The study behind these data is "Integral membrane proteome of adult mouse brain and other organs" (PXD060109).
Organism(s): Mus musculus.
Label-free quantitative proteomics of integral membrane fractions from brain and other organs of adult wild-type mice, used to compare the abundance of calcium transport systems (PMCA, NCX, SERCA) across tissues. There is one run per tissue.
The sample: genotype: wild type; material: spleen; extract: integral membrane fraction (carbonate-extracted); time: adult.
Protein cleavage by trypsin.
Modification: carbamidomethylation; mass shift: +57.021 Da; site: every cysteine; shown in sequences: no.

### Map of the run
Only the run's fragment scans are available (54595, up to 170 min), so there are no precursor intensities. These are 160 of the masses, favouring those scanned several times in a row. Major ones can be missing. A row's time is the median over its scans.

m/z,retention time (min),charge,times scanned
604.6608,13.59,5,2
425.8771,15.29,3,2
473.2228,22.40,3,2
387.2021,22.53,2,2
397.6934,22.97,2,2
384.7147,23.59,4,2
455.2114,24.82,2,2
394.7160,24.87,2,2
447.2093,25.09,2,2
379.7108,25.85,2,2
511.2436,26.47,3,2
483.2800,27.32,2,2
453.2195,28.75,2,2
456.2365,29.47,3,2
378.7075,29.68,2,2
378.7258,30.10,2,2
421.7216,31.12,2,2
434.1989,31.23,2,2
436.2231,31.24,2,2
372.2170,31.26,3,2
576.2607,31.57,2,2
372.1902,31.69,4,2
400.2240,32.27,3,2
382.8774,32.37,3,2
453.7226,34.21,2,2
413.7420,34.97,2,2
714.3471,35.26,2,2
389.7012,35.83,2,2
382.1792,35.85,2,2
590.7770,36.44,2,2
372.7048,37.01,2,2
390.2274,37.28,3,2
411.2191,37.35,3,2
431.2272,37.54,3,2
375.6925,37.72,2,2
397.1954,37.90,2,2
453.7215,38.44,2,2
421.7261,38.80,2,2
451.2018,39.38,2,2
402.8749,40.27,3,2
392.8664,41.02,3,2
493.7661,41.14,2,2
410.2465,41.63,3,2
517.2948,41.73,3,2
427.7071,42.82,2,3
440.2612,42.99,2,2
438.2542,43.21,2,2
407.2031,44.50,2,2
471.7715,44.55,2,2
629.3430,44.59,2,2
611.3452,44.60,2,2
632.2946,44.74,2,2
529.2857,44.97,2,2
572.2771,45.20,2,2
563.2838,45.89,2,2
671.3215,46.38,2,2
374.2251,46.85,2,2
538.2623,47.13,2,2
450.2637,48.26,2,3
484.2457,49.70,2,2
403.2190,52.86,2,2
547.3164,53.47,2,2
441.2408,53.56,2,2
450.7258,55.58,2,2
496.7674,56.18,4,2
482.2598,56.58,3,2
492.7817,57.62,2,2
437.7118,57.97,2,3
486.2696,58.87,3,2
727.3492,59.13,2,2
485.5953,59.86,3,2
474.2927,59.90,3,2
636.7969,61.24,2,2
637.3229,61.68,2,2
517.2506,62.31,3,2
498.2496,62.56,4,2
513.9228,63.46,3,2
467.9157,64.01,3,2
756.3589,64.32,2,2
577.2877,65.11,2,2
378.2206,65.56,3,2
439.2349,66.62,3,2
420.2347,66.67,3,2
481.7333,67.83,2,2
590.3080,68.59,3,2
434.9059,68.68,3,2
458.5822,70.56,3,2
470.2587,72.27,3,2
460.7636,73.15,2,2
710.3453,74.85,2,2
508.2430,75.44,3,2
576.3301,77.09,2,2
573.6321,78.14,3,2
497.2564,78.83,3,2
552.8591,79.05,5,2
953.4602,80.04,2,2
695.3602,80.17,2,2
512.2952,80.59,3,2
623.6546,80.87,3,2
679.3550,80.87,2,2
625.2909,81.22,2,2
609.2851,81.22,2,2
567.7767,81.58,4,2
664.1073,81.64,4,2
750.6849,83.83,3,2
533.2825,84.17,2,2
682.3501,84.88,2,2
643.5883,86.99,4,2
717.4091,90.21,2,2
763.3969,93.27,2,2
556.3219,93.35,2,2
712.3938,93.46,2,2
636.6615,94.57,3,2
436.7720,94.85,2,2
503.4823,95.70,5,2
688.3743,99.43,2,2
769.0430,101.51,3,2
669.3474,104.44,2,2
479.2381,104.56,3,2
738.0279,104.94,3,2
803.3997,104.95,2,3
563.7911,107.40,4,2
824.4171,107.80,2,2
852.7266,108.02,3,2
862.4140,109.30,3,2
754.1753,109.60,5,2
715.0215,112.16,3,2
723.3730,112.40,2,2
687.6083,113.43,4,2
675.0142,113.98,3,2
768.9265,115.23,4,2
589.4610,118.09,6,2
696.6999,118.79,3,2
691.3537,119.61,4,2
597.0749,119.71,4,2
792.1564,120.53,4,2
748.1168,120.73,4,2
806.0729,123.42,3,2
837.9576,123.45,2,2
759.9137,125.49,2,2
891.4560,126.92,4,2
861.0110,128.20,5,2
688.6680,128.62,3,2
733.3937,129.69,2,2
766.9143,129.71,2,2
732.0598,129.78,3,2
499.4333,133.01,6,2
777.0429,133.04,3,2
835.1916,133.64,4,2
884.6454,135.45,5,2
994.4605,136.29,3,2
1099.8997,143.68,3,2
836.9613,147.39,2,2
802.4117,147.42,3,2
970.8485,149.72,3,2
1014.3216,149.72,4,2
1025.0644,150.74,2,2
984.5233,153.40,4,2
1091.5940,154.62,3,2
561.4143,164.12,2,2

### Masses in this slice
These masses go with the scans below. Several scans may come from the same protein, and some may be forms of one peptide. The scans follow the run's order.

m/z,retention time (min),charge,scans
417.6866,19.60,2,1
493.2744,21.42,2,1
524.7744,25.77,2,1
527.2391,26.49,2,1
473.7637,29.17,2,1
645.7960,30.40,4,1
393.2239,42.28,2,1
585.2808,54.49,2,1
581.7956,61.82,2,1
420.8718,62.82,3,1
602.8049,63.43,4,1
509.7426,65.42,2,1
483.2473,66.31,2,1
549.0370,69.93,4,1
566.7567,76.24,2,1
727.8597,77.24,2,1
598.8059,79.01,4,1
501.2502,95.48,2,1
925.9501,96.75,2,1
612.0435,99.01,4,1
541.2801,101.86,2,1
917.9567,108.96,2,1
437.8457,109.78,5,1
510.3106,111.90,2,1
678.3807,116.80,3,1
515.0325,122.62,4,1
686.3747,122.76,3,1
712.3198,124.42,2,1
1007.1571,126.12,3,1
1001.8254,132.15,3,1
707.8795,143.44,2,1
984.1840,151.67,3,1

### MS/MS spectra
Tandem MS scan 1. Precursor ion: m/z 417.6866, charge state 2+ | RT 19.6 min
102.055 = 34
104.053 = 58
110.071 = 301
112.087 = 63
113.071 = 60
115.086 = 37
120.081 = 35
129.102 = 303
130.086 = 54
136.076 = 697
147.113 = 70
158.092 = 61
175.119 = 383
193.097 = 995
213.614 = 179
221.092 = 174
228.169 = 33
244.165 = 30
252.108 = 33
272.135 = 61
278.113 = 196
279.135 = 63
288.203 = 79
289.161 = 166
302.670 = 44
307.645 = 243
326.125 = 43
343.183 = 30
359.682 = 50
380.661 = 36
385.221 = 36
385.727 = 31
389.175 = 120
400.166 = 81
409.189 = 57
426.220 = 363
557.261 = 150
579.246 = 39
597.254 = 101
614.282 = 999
First choice: GYGMHNR
Confidence in the match: 99%
Next best: none found
Annotated peaks: {"y1": 175.119, "y2": 289.161, "y3": 426.220, "y4": 557.261, "y4^2+": 279.135, "y5": 614.282, "y5^2+": 307.645, "y6^2+": 389.175, "b2": 221.092, "b3": 278.113, "y1-NH3": 158.092, "y2-NH3": 272.135, "y5-NH3": 597.254, "y6-NH3^2+": 380.661, "a2": 193.097, "internal HN": 252.108, "internal GMH": 326.125, "Imm-M": 104.053, "Imm-H": 110.071, "Imm-R-NH3": 112.087, "Imm-Y": 136.076}

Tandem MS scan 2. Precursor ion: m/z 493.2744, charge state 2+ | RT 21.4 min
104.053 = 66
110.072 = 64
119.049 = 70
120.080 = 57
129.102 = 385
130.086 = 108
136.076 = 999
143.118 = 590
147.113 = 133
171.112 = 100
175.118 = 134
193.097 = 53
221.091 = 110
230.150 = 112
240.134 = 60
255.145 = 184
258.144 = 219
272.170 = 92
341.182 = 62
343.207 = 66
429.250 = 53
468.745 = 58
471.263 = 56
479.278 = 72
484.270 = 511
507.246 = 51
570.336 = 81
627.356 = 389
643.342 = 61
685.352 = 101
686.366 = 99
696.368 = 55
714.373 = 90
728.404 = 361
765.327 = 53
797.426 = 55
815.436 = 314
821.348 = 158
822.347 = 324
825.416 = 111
First choice: KERPSGSPK
Confidence in the match: 25%
Next best: none found
Annotated peaks: {"y1": 147.113, "y7": 728.404, "b2": 258.144, "y1-H2O": 129.102, "y1-NH3": 130.086, "b2-H2O": 240.134, "a2": 230.150, "prec-H2O^2+": 484.270}

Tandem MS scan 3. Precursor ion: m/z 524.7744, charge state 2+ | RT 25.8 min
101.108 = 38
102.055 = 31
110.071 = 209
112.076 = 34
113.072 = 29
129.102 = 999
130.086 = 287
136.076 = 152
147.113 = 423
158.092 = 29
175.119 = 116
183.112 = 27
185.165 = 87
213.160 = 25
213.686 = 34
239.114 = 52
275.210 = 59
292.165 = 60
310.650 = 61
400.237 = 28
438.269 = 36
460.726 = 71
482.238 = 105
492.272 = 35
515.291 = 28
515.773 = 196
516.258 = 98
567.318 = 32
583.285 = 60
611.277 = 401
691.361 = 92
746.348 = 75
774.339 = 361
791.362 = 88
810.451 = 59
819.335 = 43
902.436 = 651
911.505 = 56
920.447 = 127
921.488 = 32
First choice: (-17.03)-QVRDEYKK
Confidence in the match: 99%
Next best: none found
Annotated peaks: {"y1": 147.113, "y2": 275.210, "y3": 438.269, "y4": 567.318, "b4": 482.238, "b5": 611.277, "b6": 774.339, "b7": 902.436, "y1-H2O": 129.102, "y1-NH3": 130.086, "a2": 183.112, "a5": 583.285, "a6": 746.348, "prec-H2O^2+": 515.773, "prec-NH3^2+": 516.258, "internal YK": 292.165, "Imm-K": 101.108, "Imm-E": 102.055, "Imm-Y": 136.076}

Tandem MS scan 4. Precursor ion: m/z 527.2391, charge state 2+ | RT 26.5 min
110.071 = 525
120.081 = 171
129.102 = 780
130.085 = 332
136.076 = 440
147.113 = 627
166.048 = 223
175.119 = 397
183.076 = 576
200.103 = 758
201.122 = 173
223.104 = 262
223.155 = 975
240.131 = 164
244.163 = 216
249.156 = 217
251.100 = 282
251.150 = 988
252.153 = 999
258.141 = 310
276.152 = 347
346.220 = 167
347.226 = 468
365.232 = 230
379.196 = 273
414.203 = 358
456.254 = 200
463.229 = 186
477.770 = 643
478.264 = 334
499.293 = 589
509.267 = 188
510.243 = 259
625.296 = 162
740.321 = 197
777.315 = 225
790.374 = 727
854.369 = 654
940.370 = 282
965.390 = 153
First choice: AQNDVM(+15.99)TMK
Confidence in the match: 95%
Next best: none found
Annotated peaks: {"y1": 147.113, "y3": 379.196, "y5": 625.296, "y6": 740.321, "y7": 854.369, "b2": 200.103, "y1-H2O": 129.102, "y1-NH3": 130.085, "y7-CH4SO": 790.374, "y8-NH3": 965.390, "b2-NH3": 183.076}

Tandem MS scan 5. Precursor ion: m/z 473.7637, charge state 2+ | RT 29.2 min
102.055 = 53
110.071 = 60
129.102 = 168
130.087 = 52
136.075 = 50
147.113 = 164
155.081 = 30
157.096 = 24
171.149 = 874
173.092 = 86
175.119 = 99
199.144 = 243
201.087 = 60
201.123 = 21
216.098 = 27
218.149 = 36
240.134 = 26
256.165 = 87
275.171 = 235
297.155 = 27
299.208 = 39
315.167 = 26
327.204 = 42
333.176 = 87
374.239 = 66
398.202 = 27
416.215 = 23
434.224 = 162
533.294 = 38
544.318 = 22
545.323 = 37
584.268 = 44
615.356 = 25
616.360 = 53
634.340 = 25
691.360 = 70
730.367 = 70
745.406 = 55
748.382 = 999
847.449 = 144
First choice: VVGGTVTGEK
Confidence in the match: 99%
Next best: none found
Annotated peaks: {"y1": 147.113, "y3": 333.176, "y4": 434.224, "y5": 533.294, "y6": 634.340, "y7": 691.360, "y8": 748.382, "y9": 847.449, "b2": 199.144, "b3": 256.165, "y1-H2O": 129.102, "y1-NH3": 130.087, "y3-H2O": 315.167, "y4-H2O": 416.215, "y8-H2O": 730.367, "a2": 171.149, "internal VG": 157.096, "internal TV": 201.123, "internal GGT": 216.098, "Imm-E": 102.055}

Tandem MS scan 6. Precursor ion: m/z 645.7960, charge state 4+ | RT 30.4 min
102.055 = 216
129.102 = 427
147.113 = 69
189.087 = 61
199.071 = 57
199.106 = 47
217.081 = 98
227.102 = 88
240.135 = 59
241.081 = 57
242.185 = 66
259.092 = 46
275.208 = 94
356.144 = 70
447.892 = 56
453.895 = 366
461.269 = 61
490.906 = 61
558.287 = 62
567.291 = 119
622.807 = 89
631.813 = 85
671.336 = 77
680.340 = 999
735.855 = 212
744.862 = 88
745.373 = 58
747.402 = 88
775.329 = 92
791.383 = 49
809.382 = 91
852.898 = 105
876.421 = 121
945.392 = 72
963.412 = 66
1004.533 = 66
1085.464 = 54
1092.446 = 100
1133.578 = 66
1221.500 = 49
First choice: unidentified

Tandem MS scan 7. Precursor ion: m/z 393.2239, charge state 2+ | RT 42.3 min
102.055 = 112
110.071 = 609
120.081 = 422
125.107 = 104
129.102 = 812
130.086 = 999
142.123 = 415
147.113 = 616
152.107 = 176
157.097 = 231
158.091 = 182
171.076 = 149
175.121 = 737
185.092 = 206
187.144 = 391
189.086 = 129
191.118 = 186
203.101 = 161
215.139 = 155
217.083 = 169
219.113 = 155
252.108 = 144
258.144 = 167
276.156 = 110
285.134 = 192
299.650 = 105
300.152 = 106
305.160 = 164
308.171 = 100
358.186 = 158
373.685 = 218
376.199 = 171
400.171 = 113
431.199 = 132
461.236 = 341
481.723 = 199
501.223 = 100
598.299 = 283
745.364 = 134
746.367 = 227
First choice: unassigned

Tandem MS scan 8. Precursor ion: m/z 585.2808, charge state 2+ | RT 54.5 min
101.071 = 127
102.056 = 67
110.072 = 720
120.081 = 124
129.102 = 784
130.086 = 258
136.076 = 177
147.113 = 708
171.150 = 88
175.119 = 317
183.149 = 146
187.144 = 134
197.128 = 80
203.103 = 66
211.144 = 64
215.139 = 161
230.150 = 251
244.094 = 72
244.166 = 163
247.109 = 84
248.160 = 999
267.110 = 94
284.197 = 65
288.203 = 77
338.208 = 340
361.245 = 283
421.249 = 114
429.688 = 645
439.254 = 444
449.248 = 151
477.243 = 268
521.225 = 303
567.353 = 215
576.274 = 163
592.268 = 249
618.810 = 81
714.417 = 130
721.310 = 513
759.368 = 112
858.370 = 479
First choice: (+27.99)-LGIHEDSTNR
Confidence in the match: 80%
Next best: none found
Annotated peaks: {"y1": 175.119, "y4": 477.243, "y5": 592.268, "y6": 721.310, "y7": 858.370, "y7^2+": 429.688, "b4": 449.248, "a3": 284.197, "prec-H2O^2+": 576.274, "Imm-E": 102.056, "Imm-H": 110.072}

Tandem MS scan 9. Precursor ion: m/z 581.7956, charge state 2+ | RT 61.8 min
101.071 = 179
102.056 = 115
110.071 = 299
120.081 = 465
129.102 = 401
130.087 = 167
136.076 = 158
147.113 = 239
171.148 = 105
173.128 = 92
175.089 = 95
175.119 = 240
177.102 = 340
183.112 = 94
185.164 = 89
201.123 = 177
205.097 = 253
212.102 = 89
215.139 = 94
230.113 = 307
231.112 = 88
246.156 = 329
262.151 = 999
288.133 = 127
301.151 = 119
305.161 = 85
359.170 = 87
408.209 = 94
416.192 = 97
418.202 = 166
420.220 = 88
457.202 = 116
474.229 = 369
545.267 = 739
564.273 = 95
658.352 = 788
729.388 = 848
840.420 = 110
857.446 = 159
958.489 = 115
First choice: GFTQAIAPDSR
Confidence in the match: 99%
Next best: none found
Annotated peaks: {"y1": 175.119, "y2": 262.151, "y4": 474.229, "y5": 545.267, "y6": 658.352, "y7": 729.388, "y8": 857.446, "y9": 958.489, "b2": 205.097, "y3-H2O": 359.170, "y4-NH3": 457.202, "y8-NH3": 840.420, "y8-H2O^2+": 420.220, "b3-H2O": 288.133, "b4-H2O": 416.192, "a2": 177.102, "internal TQ-H2O": 212.102, "internal TQ": 230.113, "internal TQA": 301.151, "Imm-Q": 101.071, "Imm-F": 120.081}

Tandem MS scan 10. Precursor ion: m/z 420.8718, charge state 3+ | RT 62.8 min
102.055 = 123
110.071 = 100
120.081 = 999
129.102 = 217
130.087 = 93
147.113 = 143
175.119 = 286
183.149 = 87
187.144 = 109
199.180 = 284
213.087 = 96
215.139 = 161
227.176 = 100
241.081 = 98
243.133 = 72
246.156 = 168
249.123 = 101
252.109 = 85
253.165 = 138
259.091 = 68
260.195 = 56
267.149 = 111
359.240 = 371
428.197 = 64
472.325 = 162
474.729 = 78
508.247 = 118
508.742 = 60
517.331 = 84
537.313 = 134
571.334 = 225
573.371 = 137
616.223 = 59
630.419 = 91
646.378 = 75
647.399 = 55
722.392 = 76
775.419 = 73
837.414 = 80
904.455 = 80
First choice: FFEDGQSFRK
Confidence in the match: 90%
Next best: none found
Annotated peaks: {"y1": 147.113, "y4": 537.313, "y6": 722.392, "y7": 837.414, "y1-H2O": 129.102, "y1-NH3": 130.087, "y8-H2O^2+": 474.729, "a2": 267.149, "Imm-E": 102.055, "Imm-F": 120.081}
Likely co-fragmented peptide: GGHFCGATLIAR/3 at m/z 420.55, with y1 175.119, y2 246.156, b3 252.109, y3 359.240, y4 472.325, y5 573.371

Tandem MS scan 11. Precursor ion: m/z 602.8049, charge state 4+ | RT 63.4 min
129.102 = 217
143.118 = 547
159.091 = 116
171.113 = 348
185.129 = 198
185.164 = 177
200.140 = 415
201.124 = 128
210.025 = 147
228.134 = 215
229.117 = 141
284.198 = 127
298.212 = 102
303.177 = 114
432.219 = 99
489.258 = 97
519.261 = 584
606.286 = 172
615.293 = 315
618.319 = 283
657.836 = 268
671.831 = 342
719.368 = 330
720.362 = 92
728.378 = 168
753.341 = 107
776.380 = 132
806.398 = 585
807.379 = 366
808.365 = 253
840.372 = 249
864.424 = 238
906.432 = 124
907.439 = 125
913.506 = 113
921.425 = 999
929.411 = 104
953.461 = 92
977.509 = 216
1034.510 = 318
First choice: KTDLSSHSQTSGILLSSM(+15.99)PSTSK
Confidence in the match: 60%
Next best: none found
Annotated peaks: {"y7": 753.341, "y8": 840.372, "y9": 953.461, "b12^2+": 615.293, "b13^2+": 671.831, "b14^2+": 728.378, "y1-H2O": 129.102, "y8-CH4SO": 776.380, "b12-H2O^2+": 606.286, "b14-H2O^2+": 719.368}

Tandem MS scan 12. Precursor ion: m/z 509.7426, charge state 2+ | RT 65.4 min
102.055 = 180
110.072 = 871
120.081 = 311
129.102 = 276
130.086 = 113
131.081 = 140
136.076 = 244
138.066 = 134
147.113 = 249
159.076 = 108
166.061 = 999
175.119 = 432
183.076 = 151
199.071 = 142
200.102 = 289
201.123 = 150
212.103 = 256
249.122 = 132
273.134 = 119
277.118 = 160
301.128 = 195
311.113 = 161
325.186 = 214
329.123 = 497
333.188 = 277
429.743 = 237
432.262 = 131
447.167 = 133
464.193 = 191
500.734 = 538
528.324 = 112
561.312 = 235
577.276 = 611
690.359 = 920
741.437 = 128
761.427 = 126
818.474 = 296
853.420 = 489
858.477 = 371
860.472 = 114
First choice: (+27.99)-HYLICER
Confidence in the match: 90%
Next best: none found
Annotated peaks: {"y1": 175.119, "y3": 464.193, "y4": 577.276, "y5": 690.359, "y6": 853.420, "b1": 166.061, "b2": 329.123, "y3-NH3": 447.167, "b2-H2O": 311.113, "a1": 138.066, "a2": 301.128, "prec-H2O^2+": 500.734, "Imm-E": 102.055, "Imm-H": 110.072, "Imm-Y": 136.076}

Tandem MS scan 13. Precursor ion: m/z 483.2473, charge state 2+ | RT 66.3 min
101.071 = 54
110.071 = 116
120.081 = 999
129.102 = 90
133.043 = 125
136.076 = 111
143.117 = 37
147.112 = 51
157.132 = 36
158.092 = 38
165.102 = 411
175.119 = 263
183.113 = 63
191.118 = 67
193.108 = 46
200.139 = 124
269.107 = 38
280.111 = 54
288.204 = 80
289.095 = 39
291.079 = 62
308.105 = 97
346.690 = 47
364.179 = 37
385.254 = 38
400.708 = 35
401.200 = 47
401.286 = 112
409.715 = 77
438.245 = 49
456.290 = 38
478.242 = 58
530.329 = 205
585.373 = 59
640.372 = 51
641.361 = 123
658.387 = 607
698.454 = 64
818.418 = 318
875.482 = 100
First choice: FCQELIR
Confidence in the match: 99%
Next best: none found
Annotated peaks: {"y1": 175.119, "y2": 288.204, "y3": 401.286, "y4": 530.329, "y5": 658.387, "y6": 818.418, "y6^2+": 409.715, "b2": 308.105, "y1-NH3": 158.092, "y5-H2O": 640.372, "y5-NH3": 641.361, "y6-H2O^2+": 400.708, "y6-NH3^2+": 401.200, "a2": 280.111, "internal CQ": 289.095, "Imm-Q": 101.071, "Imm-F": 120.081, "Imm-C(cam)": 133.043}

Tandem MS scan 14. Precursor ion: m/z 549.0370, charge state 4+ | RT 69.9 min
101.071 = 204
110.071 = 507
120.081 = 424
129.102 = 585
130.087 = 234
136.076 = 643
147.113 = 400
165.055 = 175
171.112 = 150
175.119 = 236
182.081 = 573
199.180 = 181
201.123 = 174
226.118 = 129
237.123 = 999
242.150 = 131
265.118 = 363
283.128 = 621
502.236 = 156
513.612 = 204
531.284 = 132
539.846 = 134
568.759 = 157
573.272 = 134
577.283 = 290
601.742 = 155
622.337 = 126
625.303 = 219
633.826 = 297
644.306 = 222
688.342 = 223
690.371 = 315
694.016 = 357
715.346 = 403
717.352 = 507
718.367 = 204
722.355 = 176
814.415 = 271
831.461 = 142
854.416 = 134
First choice: LGLRNDNAEEHLLEAENKK
Confidence in the match: 90%
Next best: none found
Annotated peaks: {"y1": 147.113, "y6": 718.367, "y7": 831.461, "y18^3+": 694.016, "b2": 171.112, "b11^2+": 625.303, "y1-H2O": 129.102, "y1-NH3": 130.087, "y7-NH3": 814.415, "Imm-H": 110.071}

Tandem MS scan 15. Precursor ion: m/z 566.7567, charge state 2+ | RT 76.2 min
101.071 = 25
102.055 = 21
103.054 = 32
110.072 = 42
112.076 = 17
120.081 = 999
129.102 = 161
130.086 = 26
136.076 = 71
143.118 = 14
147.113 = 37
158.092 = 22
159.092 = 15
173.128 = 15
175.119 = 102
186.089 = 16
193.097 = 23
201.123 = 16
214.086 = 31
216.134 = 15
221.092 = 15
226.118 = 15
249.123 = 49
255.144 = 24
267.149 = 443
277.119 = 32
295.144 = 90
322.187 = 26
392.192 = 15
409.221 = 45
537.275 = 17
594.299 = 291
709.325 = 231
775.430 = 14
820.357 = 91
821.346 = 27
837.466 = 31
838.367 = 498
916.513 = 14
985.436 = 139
Compared with scan 10, this peptide measures about 128.09 Da lighter. Moved by the same mass: scan 10's y4 to 409.221 (y3 here), y6 to 594.299 (y5 here), y7 to 709.325 (y6 here).
First choice: FFEDGQSFR
Confidence in the match: 99%
Next best: none found
Annotated peaks: {"y1": 175.119, "y2": 322.187, "y3": 409.221, "y4": 537.275, "y5": 594.299, "y6": 709.325, "y7": 838.367, "y8": 985.436, "b2": 295.144, "y1-NH3": 158.092, "y3-NH3": 392.192, "y7-H2O": 820.357, "y7-NH3": 821.346, "a2": 267.149, "internal GQ": 186.089, "internal FE-CO": 249.123, "internal FE": 277.119, "Imm-Q": 101.071, "Imm-E": 102.055, "Imm-F": 120.081}

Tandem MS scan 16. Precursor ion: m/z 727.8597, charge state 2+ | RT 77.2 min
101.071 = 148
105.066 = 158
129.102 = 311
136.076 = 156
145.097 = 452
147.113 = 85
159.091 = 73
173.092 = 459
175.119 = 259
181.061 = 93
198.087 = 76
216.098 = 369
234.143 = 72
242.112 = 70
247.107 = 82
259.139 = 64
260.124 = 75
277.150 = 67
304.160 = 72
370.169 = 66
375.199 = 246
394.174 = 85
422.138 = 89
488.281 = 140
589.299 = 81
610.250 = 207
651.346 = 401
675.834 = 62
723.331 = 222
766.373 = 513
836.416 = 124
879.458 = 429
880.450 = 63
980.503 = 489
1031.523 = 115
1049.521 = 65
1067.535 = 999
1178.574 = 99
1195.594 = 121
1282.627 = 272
First choice: TASQSTLDYIAER
Confidence in the match: 99%
Next best: none found
Annotated peaks: {"y1": 175.119, "y2": 304.160, "y3": 375.199, "y4": 488.281, "y5": 651.346, "y6": 766.373, "y7": 879.458, "y8": 980.503, "y9": 1067.535, "y10": 1195.594, "y11": 1282.627, "b2": 173.092, "b3": 260.124, "y9-H2O": 1049.521, "y10-NH3": 1178.574, "y10-H2O^2+": 589.299, "b3-H2O": 242.112, "b4-H2O": 370.169, "a2": 145.097, "internal SQ-H2O": 198.087, "internal SQ": 216.098, "Imm-Q": 101.071, "Imm-Y": 136.076}
Likely co-fragmented peptide: QYM(+15.99)EEENYDKIISECSK/3 at m/z 727.98, with y1 147.113, y2 234.143, y3 394.174, y5 610.250, y6 723.331, y7 836.416

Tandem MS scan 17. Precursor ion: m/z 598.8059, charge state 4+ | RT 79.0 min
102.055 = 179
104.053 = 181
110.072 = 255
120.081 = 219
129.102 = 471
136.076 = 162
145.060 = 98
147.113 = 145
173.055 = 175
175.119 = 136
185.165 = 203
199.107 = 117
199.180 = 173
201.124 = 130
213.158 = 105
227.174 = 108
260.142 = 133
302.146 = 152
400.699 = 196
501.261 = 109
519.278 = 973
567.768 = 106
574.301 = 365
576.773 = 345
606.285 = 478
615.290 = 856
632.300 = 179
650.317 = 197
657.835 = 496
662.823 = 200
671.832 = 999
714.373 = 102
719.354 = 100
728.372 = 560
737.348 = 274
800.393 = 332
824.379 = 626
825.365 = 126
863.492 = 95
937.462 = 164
First choice: KTDLSSHSQTSGILLSSMPSTSK
Confidence in the match: 90%
Next best: none found
Annotated peaks: {"y1": 147.113, "y5": 519.278, "y5^2+": 260.142, "y6": 650.317, "y7": 737.348, "y8": 824.379, "y9": 937.462, "b12^2+": 615.290, "b13^2+": 671.832, "b14^2+": 728.372, "y1-H2O": 129.102, "y5-H2O": 501.261, "y6-H2O": 632.300, "b12-H2O^2+": 606.285, "b13-H2O^2+": 662.823, "internal SG": 145.060, "internal IL-CO": 199.180, "internal LS": 201.124, "internal IL": 227.174, "Imm-M": 104.053, "Imm-H": 110.072}

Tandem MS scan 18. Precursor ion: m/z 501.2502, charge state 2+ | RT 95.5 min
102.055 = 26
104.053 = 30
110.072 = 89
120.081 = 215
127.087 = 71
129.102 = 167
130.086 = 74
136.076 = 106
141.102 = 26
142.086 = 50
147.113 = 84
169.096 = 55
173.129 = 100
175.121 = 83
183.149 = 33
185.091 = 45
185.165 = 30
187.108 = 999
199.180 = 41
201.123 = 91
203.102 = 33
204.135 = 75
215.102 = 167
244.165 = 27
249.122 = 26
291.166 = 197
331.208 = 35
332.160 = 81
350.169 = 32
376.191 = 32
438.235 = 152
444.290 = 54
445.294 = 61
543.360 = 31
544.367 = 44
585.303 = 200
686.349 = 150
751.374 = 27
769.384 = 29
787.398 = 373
First choice: DVTTFFSGK
Confidence in the match: 99%
Next best: none found
Annotated peaks: {"y1": 147.113, "y2": 204.135, "y3": 291.166, "y4": 438.235, "y5": 585.303, "y6": 686.349, "y7": 787.398, "b2": 215.102, "y1-H2O": 129.102, "y1-NH3": 130.086, "y7-H2O": 769.384, "a2": 187.108, "internal VT-CO": 173.129, "internal TT-H2O": 185.091, "internal VT": 201.123, "internal TT": 203.102, "internal TF": 249.122, "internal TTF-H2O": 332.160, "internal TTF": 350.169, "Imm-F": 120.081}

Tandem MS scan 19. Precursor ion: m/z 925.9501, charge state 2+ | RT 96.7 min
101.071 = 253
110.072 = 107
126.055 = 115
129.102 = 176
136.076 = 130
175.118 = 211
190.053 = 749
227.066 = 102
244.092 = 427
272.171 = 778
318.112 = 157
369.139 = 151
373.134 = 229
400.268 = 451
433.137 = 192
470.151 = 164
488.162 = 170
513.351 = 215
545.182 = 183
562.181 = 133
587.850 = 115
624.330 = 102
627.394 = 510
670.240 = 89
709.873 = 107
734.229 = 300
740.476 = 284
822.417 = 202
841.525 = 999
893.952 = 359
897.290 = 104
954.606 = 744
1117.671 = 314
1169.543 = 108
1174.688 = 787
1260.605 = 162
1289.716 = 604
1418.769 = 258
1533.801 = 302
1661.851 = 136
First choice: (+42.01)-M(+15.99)QDEDGYITLNIKPR
Confidence in the match: 99%
Next best: none found
Annotated peaks: {"y1": 175.118, "y2": 272.171, "y3": 400.268, "y4": 513.351, "y5": 627.394, "y6": 740.476, "y7": 841.525, "y8": 954.606, "y9": 1117.671, "y10": 1174.688, "y10^2+": 587.850, "y11": 1289.716, "y12": 1418.769, "y13": 1533.801, "y14": 1661.851, "b1": 190.053, "b2": 318.112, "b3": 433.137, "b4": 562.181, "b6": 734.229, "b7": 897.290, "y14-H2O^2+": 822.417, "b3-CH4SO": 369.139, "prec-CH4SO^2+": 893.952, "internal QD": 244.092, "internal QDE": 373.134, "internal QDED": 488.162, "Imm-Q": 101.071, "Imm-Y": 136.076}

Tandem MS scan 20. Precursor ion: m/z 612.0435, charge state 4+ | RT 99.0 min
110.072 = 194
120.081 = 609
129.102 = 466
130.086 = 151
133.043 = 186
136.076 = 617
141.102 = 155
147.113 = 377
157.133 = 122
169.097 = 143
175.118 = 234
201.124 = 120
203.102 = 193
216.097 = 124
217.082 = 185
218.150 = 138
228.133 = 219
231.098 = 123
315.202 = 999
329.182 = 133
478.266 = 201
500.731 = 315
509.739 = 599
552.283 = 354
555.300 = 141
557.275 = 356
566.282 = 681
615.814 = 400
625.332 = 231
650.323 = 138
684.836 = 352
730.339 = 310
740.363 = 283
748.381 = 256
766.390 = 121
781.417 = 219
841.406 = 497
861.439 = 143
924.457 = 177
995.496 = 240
First choice: unidentified

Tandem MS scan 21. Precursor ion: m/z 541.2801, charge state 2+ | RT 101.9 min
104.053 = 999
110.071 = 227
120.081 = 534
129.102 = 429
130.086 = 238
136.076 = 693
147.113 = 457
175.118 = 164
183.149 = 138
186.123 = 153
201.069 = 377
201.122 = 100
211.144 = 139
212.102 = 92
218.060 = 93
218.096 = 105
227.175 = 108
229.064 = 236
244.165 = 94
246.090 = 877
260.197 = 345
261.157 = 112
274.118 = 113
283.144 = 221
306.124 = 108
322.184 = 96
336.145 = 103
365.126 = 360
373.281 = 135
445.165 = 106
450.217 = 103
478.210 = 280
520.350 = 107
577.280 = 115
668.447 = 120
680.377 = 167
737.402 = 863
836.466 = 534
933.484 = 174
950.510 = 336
First choice: MNVGCFIIK
Confidence in the match: 99%
Next best: none found
Annotated peaks: {"y1": 147.113, "y2": 260.197, "y3": 373.281, "y4": 520.350, "y5": 680.377, "y6": 737.402, "y7": 836.466, "y8": 950.510, "b2": 246.090, "y1-H2O": 129.102, "y1-NH3": 130.086, "y8-NH3": 933.484, "b2-NH3": 229.064, "a2": 218.096, "internal GC": 218.060, "internal II": 227.175, "internal FI": 261.157, "internal GCF": 365.126, "internal GCFI": 478.210, "Imm-M": 104.053, "Imm-F": 120.081}

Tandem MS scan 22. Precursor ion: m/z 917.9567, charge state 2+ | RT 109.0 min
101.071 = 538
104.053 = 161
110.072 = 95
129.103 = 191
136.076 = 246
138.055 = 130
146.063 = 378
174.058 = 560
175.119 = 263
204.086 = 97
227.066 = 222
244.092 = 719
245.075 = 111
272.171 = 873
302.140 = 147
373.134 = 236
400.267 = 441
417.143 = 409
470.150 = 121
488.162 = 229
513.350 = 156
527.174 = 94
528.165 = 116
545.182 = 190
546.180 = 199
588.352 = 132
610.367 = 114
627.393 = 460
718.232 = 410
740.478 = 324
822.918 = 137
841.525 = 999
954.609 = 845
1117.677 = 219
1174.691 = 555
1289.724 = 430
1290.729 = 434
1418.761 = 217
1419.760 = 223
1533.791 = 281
Relative to scan 19, the neutral mass is about 15.99 Da lighter. The peaks in common include scan 19's y6, y7, y8, y9, y10, y11, y12 and y13. Moved by the same mass: that scan's b3 to 417.143, b6 to 718.232.
First choice: (+42.01)-MQDEDGYITLNIKPR
Confidence in the match: 99%
Next best: none found
Annotated peaks: {"y1": 175.119, "y2": 272.171, "y3": 400.267, "y4": 513.350, "y5": 627.393, "y6": 740.478, "y7": 841.525, "y8": 954.609, "y9": 1117.677, "y10": 1174.691, "y11": 1289.724, "y12": 1418.761, "y13": 1533.791, "b1": 174.058, "b3": 417.143, "b4": 546.180, "b6": 718.232, "y5-NH3": 610.367, "y14-NH3^2+": 822.918, "a1": 146.063, "internal DE-H2O": 227.066, "internal QD": 244.092, "internal DE": 245.075, "internal QDE": 373.134, "internal QDED": 488.162, "Imm-Q": 101.071, "Imm-M": 104.053, "Imm-Y": 136.076, "y11 isotope": 1290.729, "y12 isotope": 1419.760}

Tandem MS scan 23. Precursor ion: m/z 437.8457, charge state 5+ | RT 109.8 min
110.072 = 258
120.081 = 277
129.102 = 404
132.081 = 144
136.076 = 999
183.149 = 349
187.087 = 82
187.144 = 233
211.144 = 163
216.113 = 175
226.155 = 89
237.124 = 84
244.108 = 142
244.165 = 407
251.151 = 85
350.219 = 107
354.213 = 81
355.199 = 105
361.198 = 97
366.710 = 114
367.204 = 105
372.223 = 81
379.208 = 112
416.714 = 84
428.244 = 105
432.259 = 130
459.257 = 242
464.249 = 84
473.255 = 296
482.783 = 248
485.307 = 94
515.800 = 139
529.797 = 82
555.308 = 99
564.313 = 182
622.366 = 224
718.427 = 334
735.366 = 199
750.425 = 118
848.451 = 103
First choice: KEDFSKPIIYTLQHIQPK
Confidence in the match: 99%
Next best: none found
Annotated peaks: {"y2": 244.165, "y3": 372.223, "y4": 485.307, "y5": 622.366, "y6": 750.425, "y7^2+": 432.259, "y8^2+": 482.783, "y9^2+": 564.313, "b3^2+": 187.087, "b6": 735.366, "b7^2+": 416.714, "b8^2+": 473.255, "b9^2+": 529.797, "y1-H2O": 129.102, "y2-H2O": 226.155, "y3-H2O": 354.213, "y3-NH3": 355.199, "y6-NH3^2+": 367.204, "y9-H2O^2+": 555.308, "b8-H2O^2+": 464.249, "internal PI-CO": 183.149, "internal PI": 211.144, "internal HI": 251.151, "internal LQH": 379.208, "Imm-H": 110.072, "Imm-F": 120.081, "Imm-Y": 136.076}

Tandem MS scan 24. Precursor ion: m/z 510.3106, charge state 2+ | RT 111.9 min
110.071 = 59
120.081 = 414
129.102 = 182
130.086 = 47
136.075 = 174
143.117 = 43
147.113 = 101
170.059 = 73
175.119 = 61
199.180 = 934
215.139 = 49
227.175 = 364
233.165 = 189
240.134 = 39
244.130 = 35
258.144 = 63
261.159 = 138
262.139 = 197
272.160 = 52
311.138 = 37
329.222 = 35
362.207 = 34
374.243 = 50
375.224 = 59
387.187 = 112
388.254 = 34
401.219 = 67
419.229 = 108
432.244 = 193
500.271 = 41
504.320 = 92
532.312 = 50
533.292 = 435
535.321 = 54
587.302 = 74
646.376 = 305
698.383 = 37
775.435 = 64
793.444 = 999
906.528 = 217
First choice: ILFLTGIDK
Confidence in the match: 99%
Next best: none found
Annotated peaks: {"y1": 147.113, "y2": 262.139, "y3": 375.224, "y4": 432.244, "y5": 533.292, "y6": 646.376, "y7": 793.444, "y8": 906.528, "b2": 227.175, "b3": 374.243, "y1-H2O": 129.102, "y1-NH3": 130.086, "y2-H2O": 244.130, "y5-H2O^2+": 258.144, "y7-H2O": 775.435, "a2": 199.180, "internal LT": 215.139, "internal LF-CO": 233.165, "internal LF": 261.159, "internal LTG": 272.160, "internal FLT": 362.207, "internal TGID": 387.187, "internal FLTG": 419.229, "Imm-F": 120.081}

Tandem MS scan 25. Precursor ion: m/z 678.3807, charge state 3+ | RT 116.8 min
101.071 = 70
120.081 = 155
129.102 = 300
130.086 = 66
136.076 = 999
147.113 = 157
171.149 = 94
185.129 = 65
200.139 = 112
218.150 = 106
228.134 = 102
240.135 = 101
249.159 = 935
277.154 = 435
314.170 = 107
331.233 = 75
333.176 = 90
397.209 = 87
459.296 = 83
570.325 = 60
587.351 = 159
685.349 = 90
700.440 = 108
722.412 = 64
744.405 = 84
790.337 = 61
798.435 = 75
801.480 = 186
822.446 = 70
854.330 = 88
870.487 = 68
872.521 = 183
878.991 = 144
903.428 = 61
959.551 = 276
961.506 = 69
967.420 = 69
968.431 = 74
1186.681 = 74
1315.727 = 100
First choice: YLLAEKENLSATLQQLAK
Confidence in the match: 99%
Next best: none found
Annotated peaks: {"y1": 147.113, "y2": 218.150, "y3": 331.233, "y4": 459.296, "y5": 587.351, "y6": 700.440, "y7": 801.480, "y8": 872.521, "y9": 959.551, "y11": 1186.681, "y12": 1315.727, "y13^2+": 722.412, "y15^2+": 822.446, "y16^2+": 878.991, "b2": 277.154, "b8": 961.506, "y1-H2O": 129.102, "y1-NH3": 130.086, "y2-H2O": 200.139, "y5-NH3": 570.325, "y16-NH3^2+": 870.487, "a2": 249.159, "internal LA": 185.129, "internal NL": 228.134, "internal LAE": 314.170, "Imm-Q": 101.071, "Imm-Y": 136.076}

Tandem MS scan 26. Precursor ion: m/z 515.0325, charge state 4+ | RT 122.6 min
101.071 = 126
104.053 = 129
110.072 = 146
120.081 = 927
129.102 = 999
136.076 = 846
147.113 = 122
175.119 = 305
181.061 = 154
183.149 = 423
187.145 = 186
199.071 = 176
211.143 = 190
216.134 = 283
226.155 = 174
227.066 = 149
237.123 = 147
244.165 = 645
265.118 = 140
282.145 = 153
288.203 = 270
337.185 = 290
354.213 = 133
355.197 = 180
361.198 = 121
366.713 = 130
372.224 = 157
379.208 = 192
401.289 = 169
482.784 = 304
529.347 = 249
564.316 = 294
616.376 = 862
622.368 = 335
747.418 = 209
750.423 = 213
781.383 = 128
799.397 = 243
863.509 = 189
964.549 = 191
Against scan 23, this peptide measures about 128.09 Da lighter. Recurring here: that scan's y2, y3, y5, y6, y8^2+ and y9^2+.
First choice: EDFSKPIIYTLQHIQPK
Confidence in the match: 99%
Next best: none found
Annotated peaks: {"y1": 147.113, "y2": 244.165, "y3": 372.224, "y5": 622.368, "y6": 750.423, "y7": 863.509, "y8": 964.549, "y8^2+": 482.784, "y9^2+": 564.316, "y1-H2O": 129.102, "y2-H2O": 226.155, "y3-H2O": 354.213, "y3-NH3": 355.197, "b2-H2O": 227.066, "b7-H2O": 799.397, "internal PI-CO": 183.149, "internal PI": 211.143, "internal SK": 216.134, "internal YT-CO": 237.123, "internal YT": 265.118, "internal LQH": 379.208, "Imm-Q": 101.071, "Imm-H": 110.072, "Imm-F": 120.081, "Imm-Y": 136.076}

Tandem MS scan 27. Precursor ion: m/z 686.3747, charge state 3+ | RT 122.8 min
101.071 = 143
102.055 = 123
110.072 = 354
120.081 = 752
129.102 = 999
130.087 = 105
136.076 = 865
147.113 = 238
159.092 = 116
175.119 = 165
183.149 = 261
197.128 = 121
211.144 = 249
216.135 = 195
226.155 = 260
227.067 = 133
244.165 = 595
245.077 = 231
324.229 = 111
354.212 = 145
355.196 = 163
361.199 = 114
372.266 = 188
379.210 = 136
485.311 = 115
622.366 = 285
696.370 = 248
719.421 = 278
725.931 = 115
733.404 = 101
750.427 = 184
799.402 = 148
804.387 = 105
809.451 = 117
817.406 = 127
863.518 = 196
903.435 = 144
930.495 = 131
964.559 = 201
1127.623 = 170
The same neutral mass as scan 26, in a different charge state and at about the same time. The peaks in common include scan 26's y1, y2, y5, y6, y7 and y8.
First choice: EDFSKPIIYTLQHIQPK
Confidence in the match: 99%
Next best: none found
Annotated peaks: {"y1": 147.113, "y2": 244.165, "y4": 485.311, "y5": 622.366, "y6": 750.427, "y7": 863.518, "y8": 964.559, "y9": 1127.623, "y12^2+": 725.931, "b2": 245.077, "b7": 817.406, "b8": 930.495, "y1-H2O": 129.102, "y1-NH3": 130.087, "y2-H2O": 226.155, "y3-H2O": 354.212, "y3-NH3": 355.196, "y6-NH3": 733.404, "b2-H2O": 227.067, "b7-H2O": 799.402, "a1": 102.055, "internal PI-CO": 183.149, "internal PI": 211.144, "internal SK": 216.135, "internal PII": 324.229, "internal LQH": 379.210, "Imm-Q": 101.071, "Imm-H": 110.072, "Imm-F": 120.081, "Imm-Y": 136.076}

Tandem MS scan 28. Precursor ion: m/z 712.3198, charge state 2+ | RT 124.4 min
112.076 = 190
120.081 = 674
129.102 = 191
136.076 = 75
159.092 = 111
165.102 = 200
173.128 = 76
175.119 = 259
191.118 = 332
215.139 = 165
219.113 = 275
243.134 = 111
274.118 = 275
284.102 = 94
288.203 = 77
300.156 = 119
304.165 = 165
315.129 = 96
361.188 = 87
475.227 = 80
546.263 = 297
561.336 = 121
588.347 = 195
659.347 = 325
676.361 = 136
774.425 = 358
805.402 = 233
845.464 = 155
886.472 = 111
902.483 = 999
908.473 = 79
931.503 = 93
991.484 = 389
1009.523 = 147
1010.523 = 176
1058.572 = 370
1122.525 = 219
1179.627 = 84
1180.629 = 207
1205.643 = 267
First choice: DWMWEDSSVLR
Confidence in the match: 99%
Next best: none found
Annotated peaks: {"y1": 175.119, "y2": 288.203, "y5": 561.336, "y6": 676.361, "y7": 805.402, "y8": 991.484, "y9": 1122.525, "b2-H2O": 284.102, "a2": 274.118, "Imm-W": 159.092}
Likely co-fragmented peptide: EKFSPLTANLM(+15.99)NLLAENGR/3 at m/z 712.04, with y4 475.227, y5 546.263, y6 659.347, y8 886.472

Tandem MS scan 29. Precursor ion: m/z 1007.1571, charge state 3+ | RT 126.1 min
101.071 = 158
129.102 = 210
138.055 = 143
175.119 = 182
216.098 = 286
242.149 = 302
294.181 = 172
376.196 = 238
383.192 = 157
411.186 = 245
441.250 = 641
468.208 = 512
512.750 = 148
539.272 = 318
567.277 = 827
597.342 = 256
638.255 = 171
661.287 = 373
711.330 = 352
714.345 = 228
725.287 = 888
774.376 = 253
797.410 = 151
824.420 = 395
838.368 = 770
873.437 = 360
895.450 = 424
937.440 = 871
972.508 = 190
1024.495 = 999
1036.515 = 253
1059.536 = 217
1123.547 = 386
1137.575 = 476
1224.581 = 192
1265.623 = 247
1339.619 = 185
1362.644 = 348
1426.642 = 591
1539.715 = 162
First choice: TLHETELAELQSQISDTSVVLSM(+15.99)DNSR
Confidence in the match: 99%
Next best: none found
Annotated peaks: {"y1": 175.119, "y3": 376.196, "y5": 638.255, "y6": 725.287, "y7": 838.368, "y8": 937.440, "y9": 1036.515, "y10": 1123.547, "y11": 1224.581, "y12": 1339.619, "y13": 1426.642, "y14": 1539.715, "b6": 711.330, "b7": 824.420, "b8": 895.450, "b9": 1024.495, "b9^2+": 512.750, "b10": 1137.575, "b11": 1265.623, "b14^2+": 797.410, "y6-CH4SO": 661.287, "y7-CH4SO": 774.376, "y8-CH4SO": 873.437, "y9-CH4SO": 972.508, "y10-CH4SO": 1059.536, "y13-CH4SO": 1362.644, "internal QS": 216.098, "internal LQ": 242.149, "Imm-Q": 101.071}

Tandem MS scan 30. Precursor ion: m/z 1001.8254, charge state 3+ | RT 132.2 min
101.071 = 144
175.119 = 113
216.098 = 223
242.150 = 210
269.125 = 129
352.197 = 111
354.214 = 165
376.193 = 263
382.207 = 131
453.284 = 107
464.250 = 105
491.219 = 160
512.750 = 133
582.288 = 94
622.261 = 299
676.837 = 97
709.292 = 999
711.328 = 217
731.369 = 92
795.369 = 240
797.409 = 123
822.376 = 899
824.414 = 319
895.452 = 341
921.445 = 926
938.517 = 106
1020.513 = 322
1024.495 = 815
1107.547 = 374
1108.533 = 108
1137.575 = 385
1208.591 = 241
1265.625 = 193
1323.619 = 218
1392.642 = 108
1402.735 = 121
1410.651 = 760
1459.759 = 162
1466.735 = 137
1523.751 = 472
Compared with scan 29, the neutral mass is about 16.00 Da lighter. Shared peaks include scan 29's b8, b9, b9^2+, b10, b11, b14^2+, y1 and y3. Shifted by that mass: that scan's y5 to 622.261, y6 to 709.292, y7 to 822.376, y8 to 921.445, y9 to 1020.513.
First choice: TLHETELAELQSQISDTSVVLSMDNSR
Confidence in the match: 99%
Next best: none found
Annotated peaks: {"y1": 175.119, "y3": 376.193, "y4": 491.219, "y5": 622.261, "y6": 709.292, "y7": 822.376, "y8": 921.445, "y9": 1020.513, "y10": 1107.547, "y11": 1208.591, "y12": 1323.619, "y13": 1410.651, "b3": 352.197, "b5": 582.288, "b6": 711.328, "b7": 824.414, "b8": 895.452, "b9": 1024.495, "b9^2+": 512.750, "b10": 1137.575, "b11": 1265.625, "b12^2+": 676.837, "b14^2+": 797.409, "y13-H2O": 1392.642, "internal QS": 216.098, "internal LQ": 242.150, "Imm-Q": 101.071}
Likely co-fragmented peptide: GPNIVGPYGILQPFADAM(+15.99)K/2 at m/z 1002.52, with b3 269.125, b4 382.207, y7 795.369, y13 1466.735, y14 1523.751

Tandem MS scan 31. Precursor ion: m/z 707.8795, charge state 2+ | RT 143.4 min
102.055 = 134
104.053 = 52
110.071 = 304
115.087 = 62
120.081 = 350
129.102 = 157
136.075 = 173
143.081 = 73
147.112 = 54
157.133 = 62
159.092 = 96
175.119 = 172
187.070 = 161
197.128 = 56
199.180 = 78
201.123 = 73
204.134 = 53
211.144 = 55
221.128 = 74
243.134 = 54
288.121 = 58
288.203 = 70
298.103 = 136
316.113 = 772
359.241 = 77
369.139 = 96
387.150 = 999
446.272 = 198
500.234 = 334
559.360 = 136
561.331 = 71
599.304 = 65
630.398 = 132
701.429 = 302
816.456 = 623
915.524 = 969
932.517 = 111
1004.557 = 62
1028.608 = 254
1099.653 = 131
First choice: EQELELLQREK
Confidence in the match: 35%
Next best: none found
Annotated peaks: {"y1": 147.112, "y7": 915.524, "y8": 1028.608, "b3": 387.150, "b4": 500.234, "y1-H2O": 129.102, "b3-H2O": 369.139, "a1": 102.055}

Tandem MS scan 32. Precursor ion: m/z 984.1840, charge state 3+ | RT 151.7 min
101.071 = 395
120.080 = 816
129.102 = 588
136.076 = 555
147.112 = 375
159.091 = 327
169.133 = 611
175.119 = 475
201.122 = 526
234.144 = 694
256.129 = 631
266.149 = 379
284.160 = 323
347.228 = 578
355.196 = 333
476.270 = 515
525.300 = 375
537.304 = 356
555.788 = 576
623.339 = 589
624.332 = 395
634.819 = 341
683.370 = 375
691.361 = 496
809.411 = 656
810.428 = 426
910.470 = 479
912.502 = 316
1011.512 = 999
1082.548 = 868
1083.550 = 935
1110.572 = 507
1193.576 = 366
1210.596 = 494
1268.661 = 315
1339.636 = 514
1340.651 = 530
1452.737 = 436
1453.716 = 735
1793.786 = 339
First choice: SAPVSLQSAATSVSLVLEQATTWFELSK
Confidence in the match: 99%
Next best: none found
Annotated peaks: {"y1": 147.112, "y2": 234.144, "y3": 347.228, "y4": 476.270, "y5": 623.339, "y6": 809.411, "y7": 910.470, "y8": 1011.512, "y9": 1082.548, "y10": 1210.596, "y11": 1339.636, "y12": 1452.737, "b3": 256.129, "b4": 355.196, "b7": 683.370, "y1-H2O": 129.102, "y10-NH3": 1193.576, "b6-H2O": 537.304, "internal SL": 201.122, "internal PVS-H2O": 266.149, "internal PVS": 284.160, "internal PVSLQ": 525.300, "Imm-Q": 101.071, "Imm-F": 120.080, "Imm-W": 159.091, "y9 isotope": 1083.550, "y11 isotope": 1340.651}

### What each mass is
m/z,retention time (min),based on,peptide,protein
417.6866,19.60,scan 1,GYGMHNR,Adgre1
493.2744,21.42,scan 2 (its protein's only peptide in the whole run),KERPSGSPK (only a guess),"Efcab5, if the peptide is right (rests on one peptide)"
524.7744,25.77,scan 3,(-17.03)-QVRDEYKK,Adgre1
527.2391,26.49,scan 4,AQNDVM(+15.99)TMK,Bcap29
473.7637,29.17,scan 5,VVGGTVTGEK,Adgre1
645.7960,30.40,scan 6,unassigned,-
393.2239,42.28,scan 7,unassigned,-
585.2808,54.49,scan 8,(+27.99)-LGIHEDSTNR (uncertain),"Hsp90ab1, if the peptide is right"
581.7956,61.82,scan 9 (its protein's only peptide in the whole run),GFTQAIAPDSR,Ptgir (rests on one peptide)
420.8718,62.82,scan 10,FFEDGQSFRK,Adgre1
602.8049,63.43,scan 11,KTDLSSHSQTSGILLSSM(+15.99)PSTSK (uncertain),"Adgre1, if the peptide is right"
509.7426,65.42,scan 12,(+27.99)-HYLICER,Clec1b
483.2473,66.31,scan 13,FCQELIR,Clec1b
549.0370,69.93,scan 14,LGLRNDNAEEHLLEAENKK,Bcap29
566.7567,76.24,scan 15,FFEDGQSFR,Adgre1
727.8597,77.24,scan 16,TASQSTLDYIAER,Clec1b
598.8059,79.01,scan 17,KTDLSSHSQTSGILLSSMPSTSK,Adgre1
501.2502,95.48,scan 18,DVTTFFSGK,Arfgap1
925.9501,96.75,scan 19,(+42.01)-M(+15.99)QDEDGYITLNIKPR,Clec1b
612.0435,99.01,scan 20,unassigned,-
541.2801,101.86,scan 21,MNVGCFIIK,Adgre1
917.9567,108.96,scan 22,(+42.01)-MQDEDGYITLNIKPR,Clec1b
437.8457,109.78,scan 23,KEDFSKPIIYTLQHIQPK,Adgre1
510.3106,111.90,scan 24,ILFLTGIDK,Adgre1
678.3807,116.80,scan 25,YLLAEKENLSATLQQLAK,Clec1b
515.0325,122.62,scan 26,EDFSKPIIYTLQHIQPK,Adgre1
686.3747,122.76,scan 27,EDFSKPIIYTLQHIQPK,Adgre1
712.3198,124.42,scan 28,DWMWEDSSVLR,Clec1b
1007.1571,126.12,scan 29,TLHETELAELQSQISDTSVVLSM(+15.99)DNSR,Krt7 (or a close relative)
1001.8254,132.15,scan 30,TLHETELAELQSQISDTSVVLSMDNSR,Krt7 (or a close relative)
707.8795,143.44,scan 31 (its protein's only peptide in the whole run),EQELELLQREK (only a guess),"Cactin, if the peptide is right (rests on one peptide)"
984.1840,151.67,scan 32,SAPVSLQSAATSVSLVLEQATTWFELSK,Adgre1

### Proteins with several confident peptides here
- Scans 1, 3, 5, 10, 15, 17, 21, 23, 24, 26, 27 and 32: 11 peptides of Adhesion G protein-coupled receptor E1 (Adgre1, Q61549). These scans cover residues 419-446, 510-518, 544-553, 560-587, 695-703, 780-786, 895-902 and 907-929 of its 931 residues. Scan 11 may belong here too.
- Scans 4 and 14: 2 peptides of B-cell receptor-associated protein 29 (Bcap29, Q61334). These scans cover residues 160-178 and 200-208 of its 240 residues.
- Scans 12, 13, 16, 19, 22, 25 and 28: 6 peptides of C-type lectin domain family 1 member B (Clec1b, Q9JL99). These scans cover residues 1-15, 60-77, 79-85, 140-152, 169-179 and 212-218 of its 229 residues.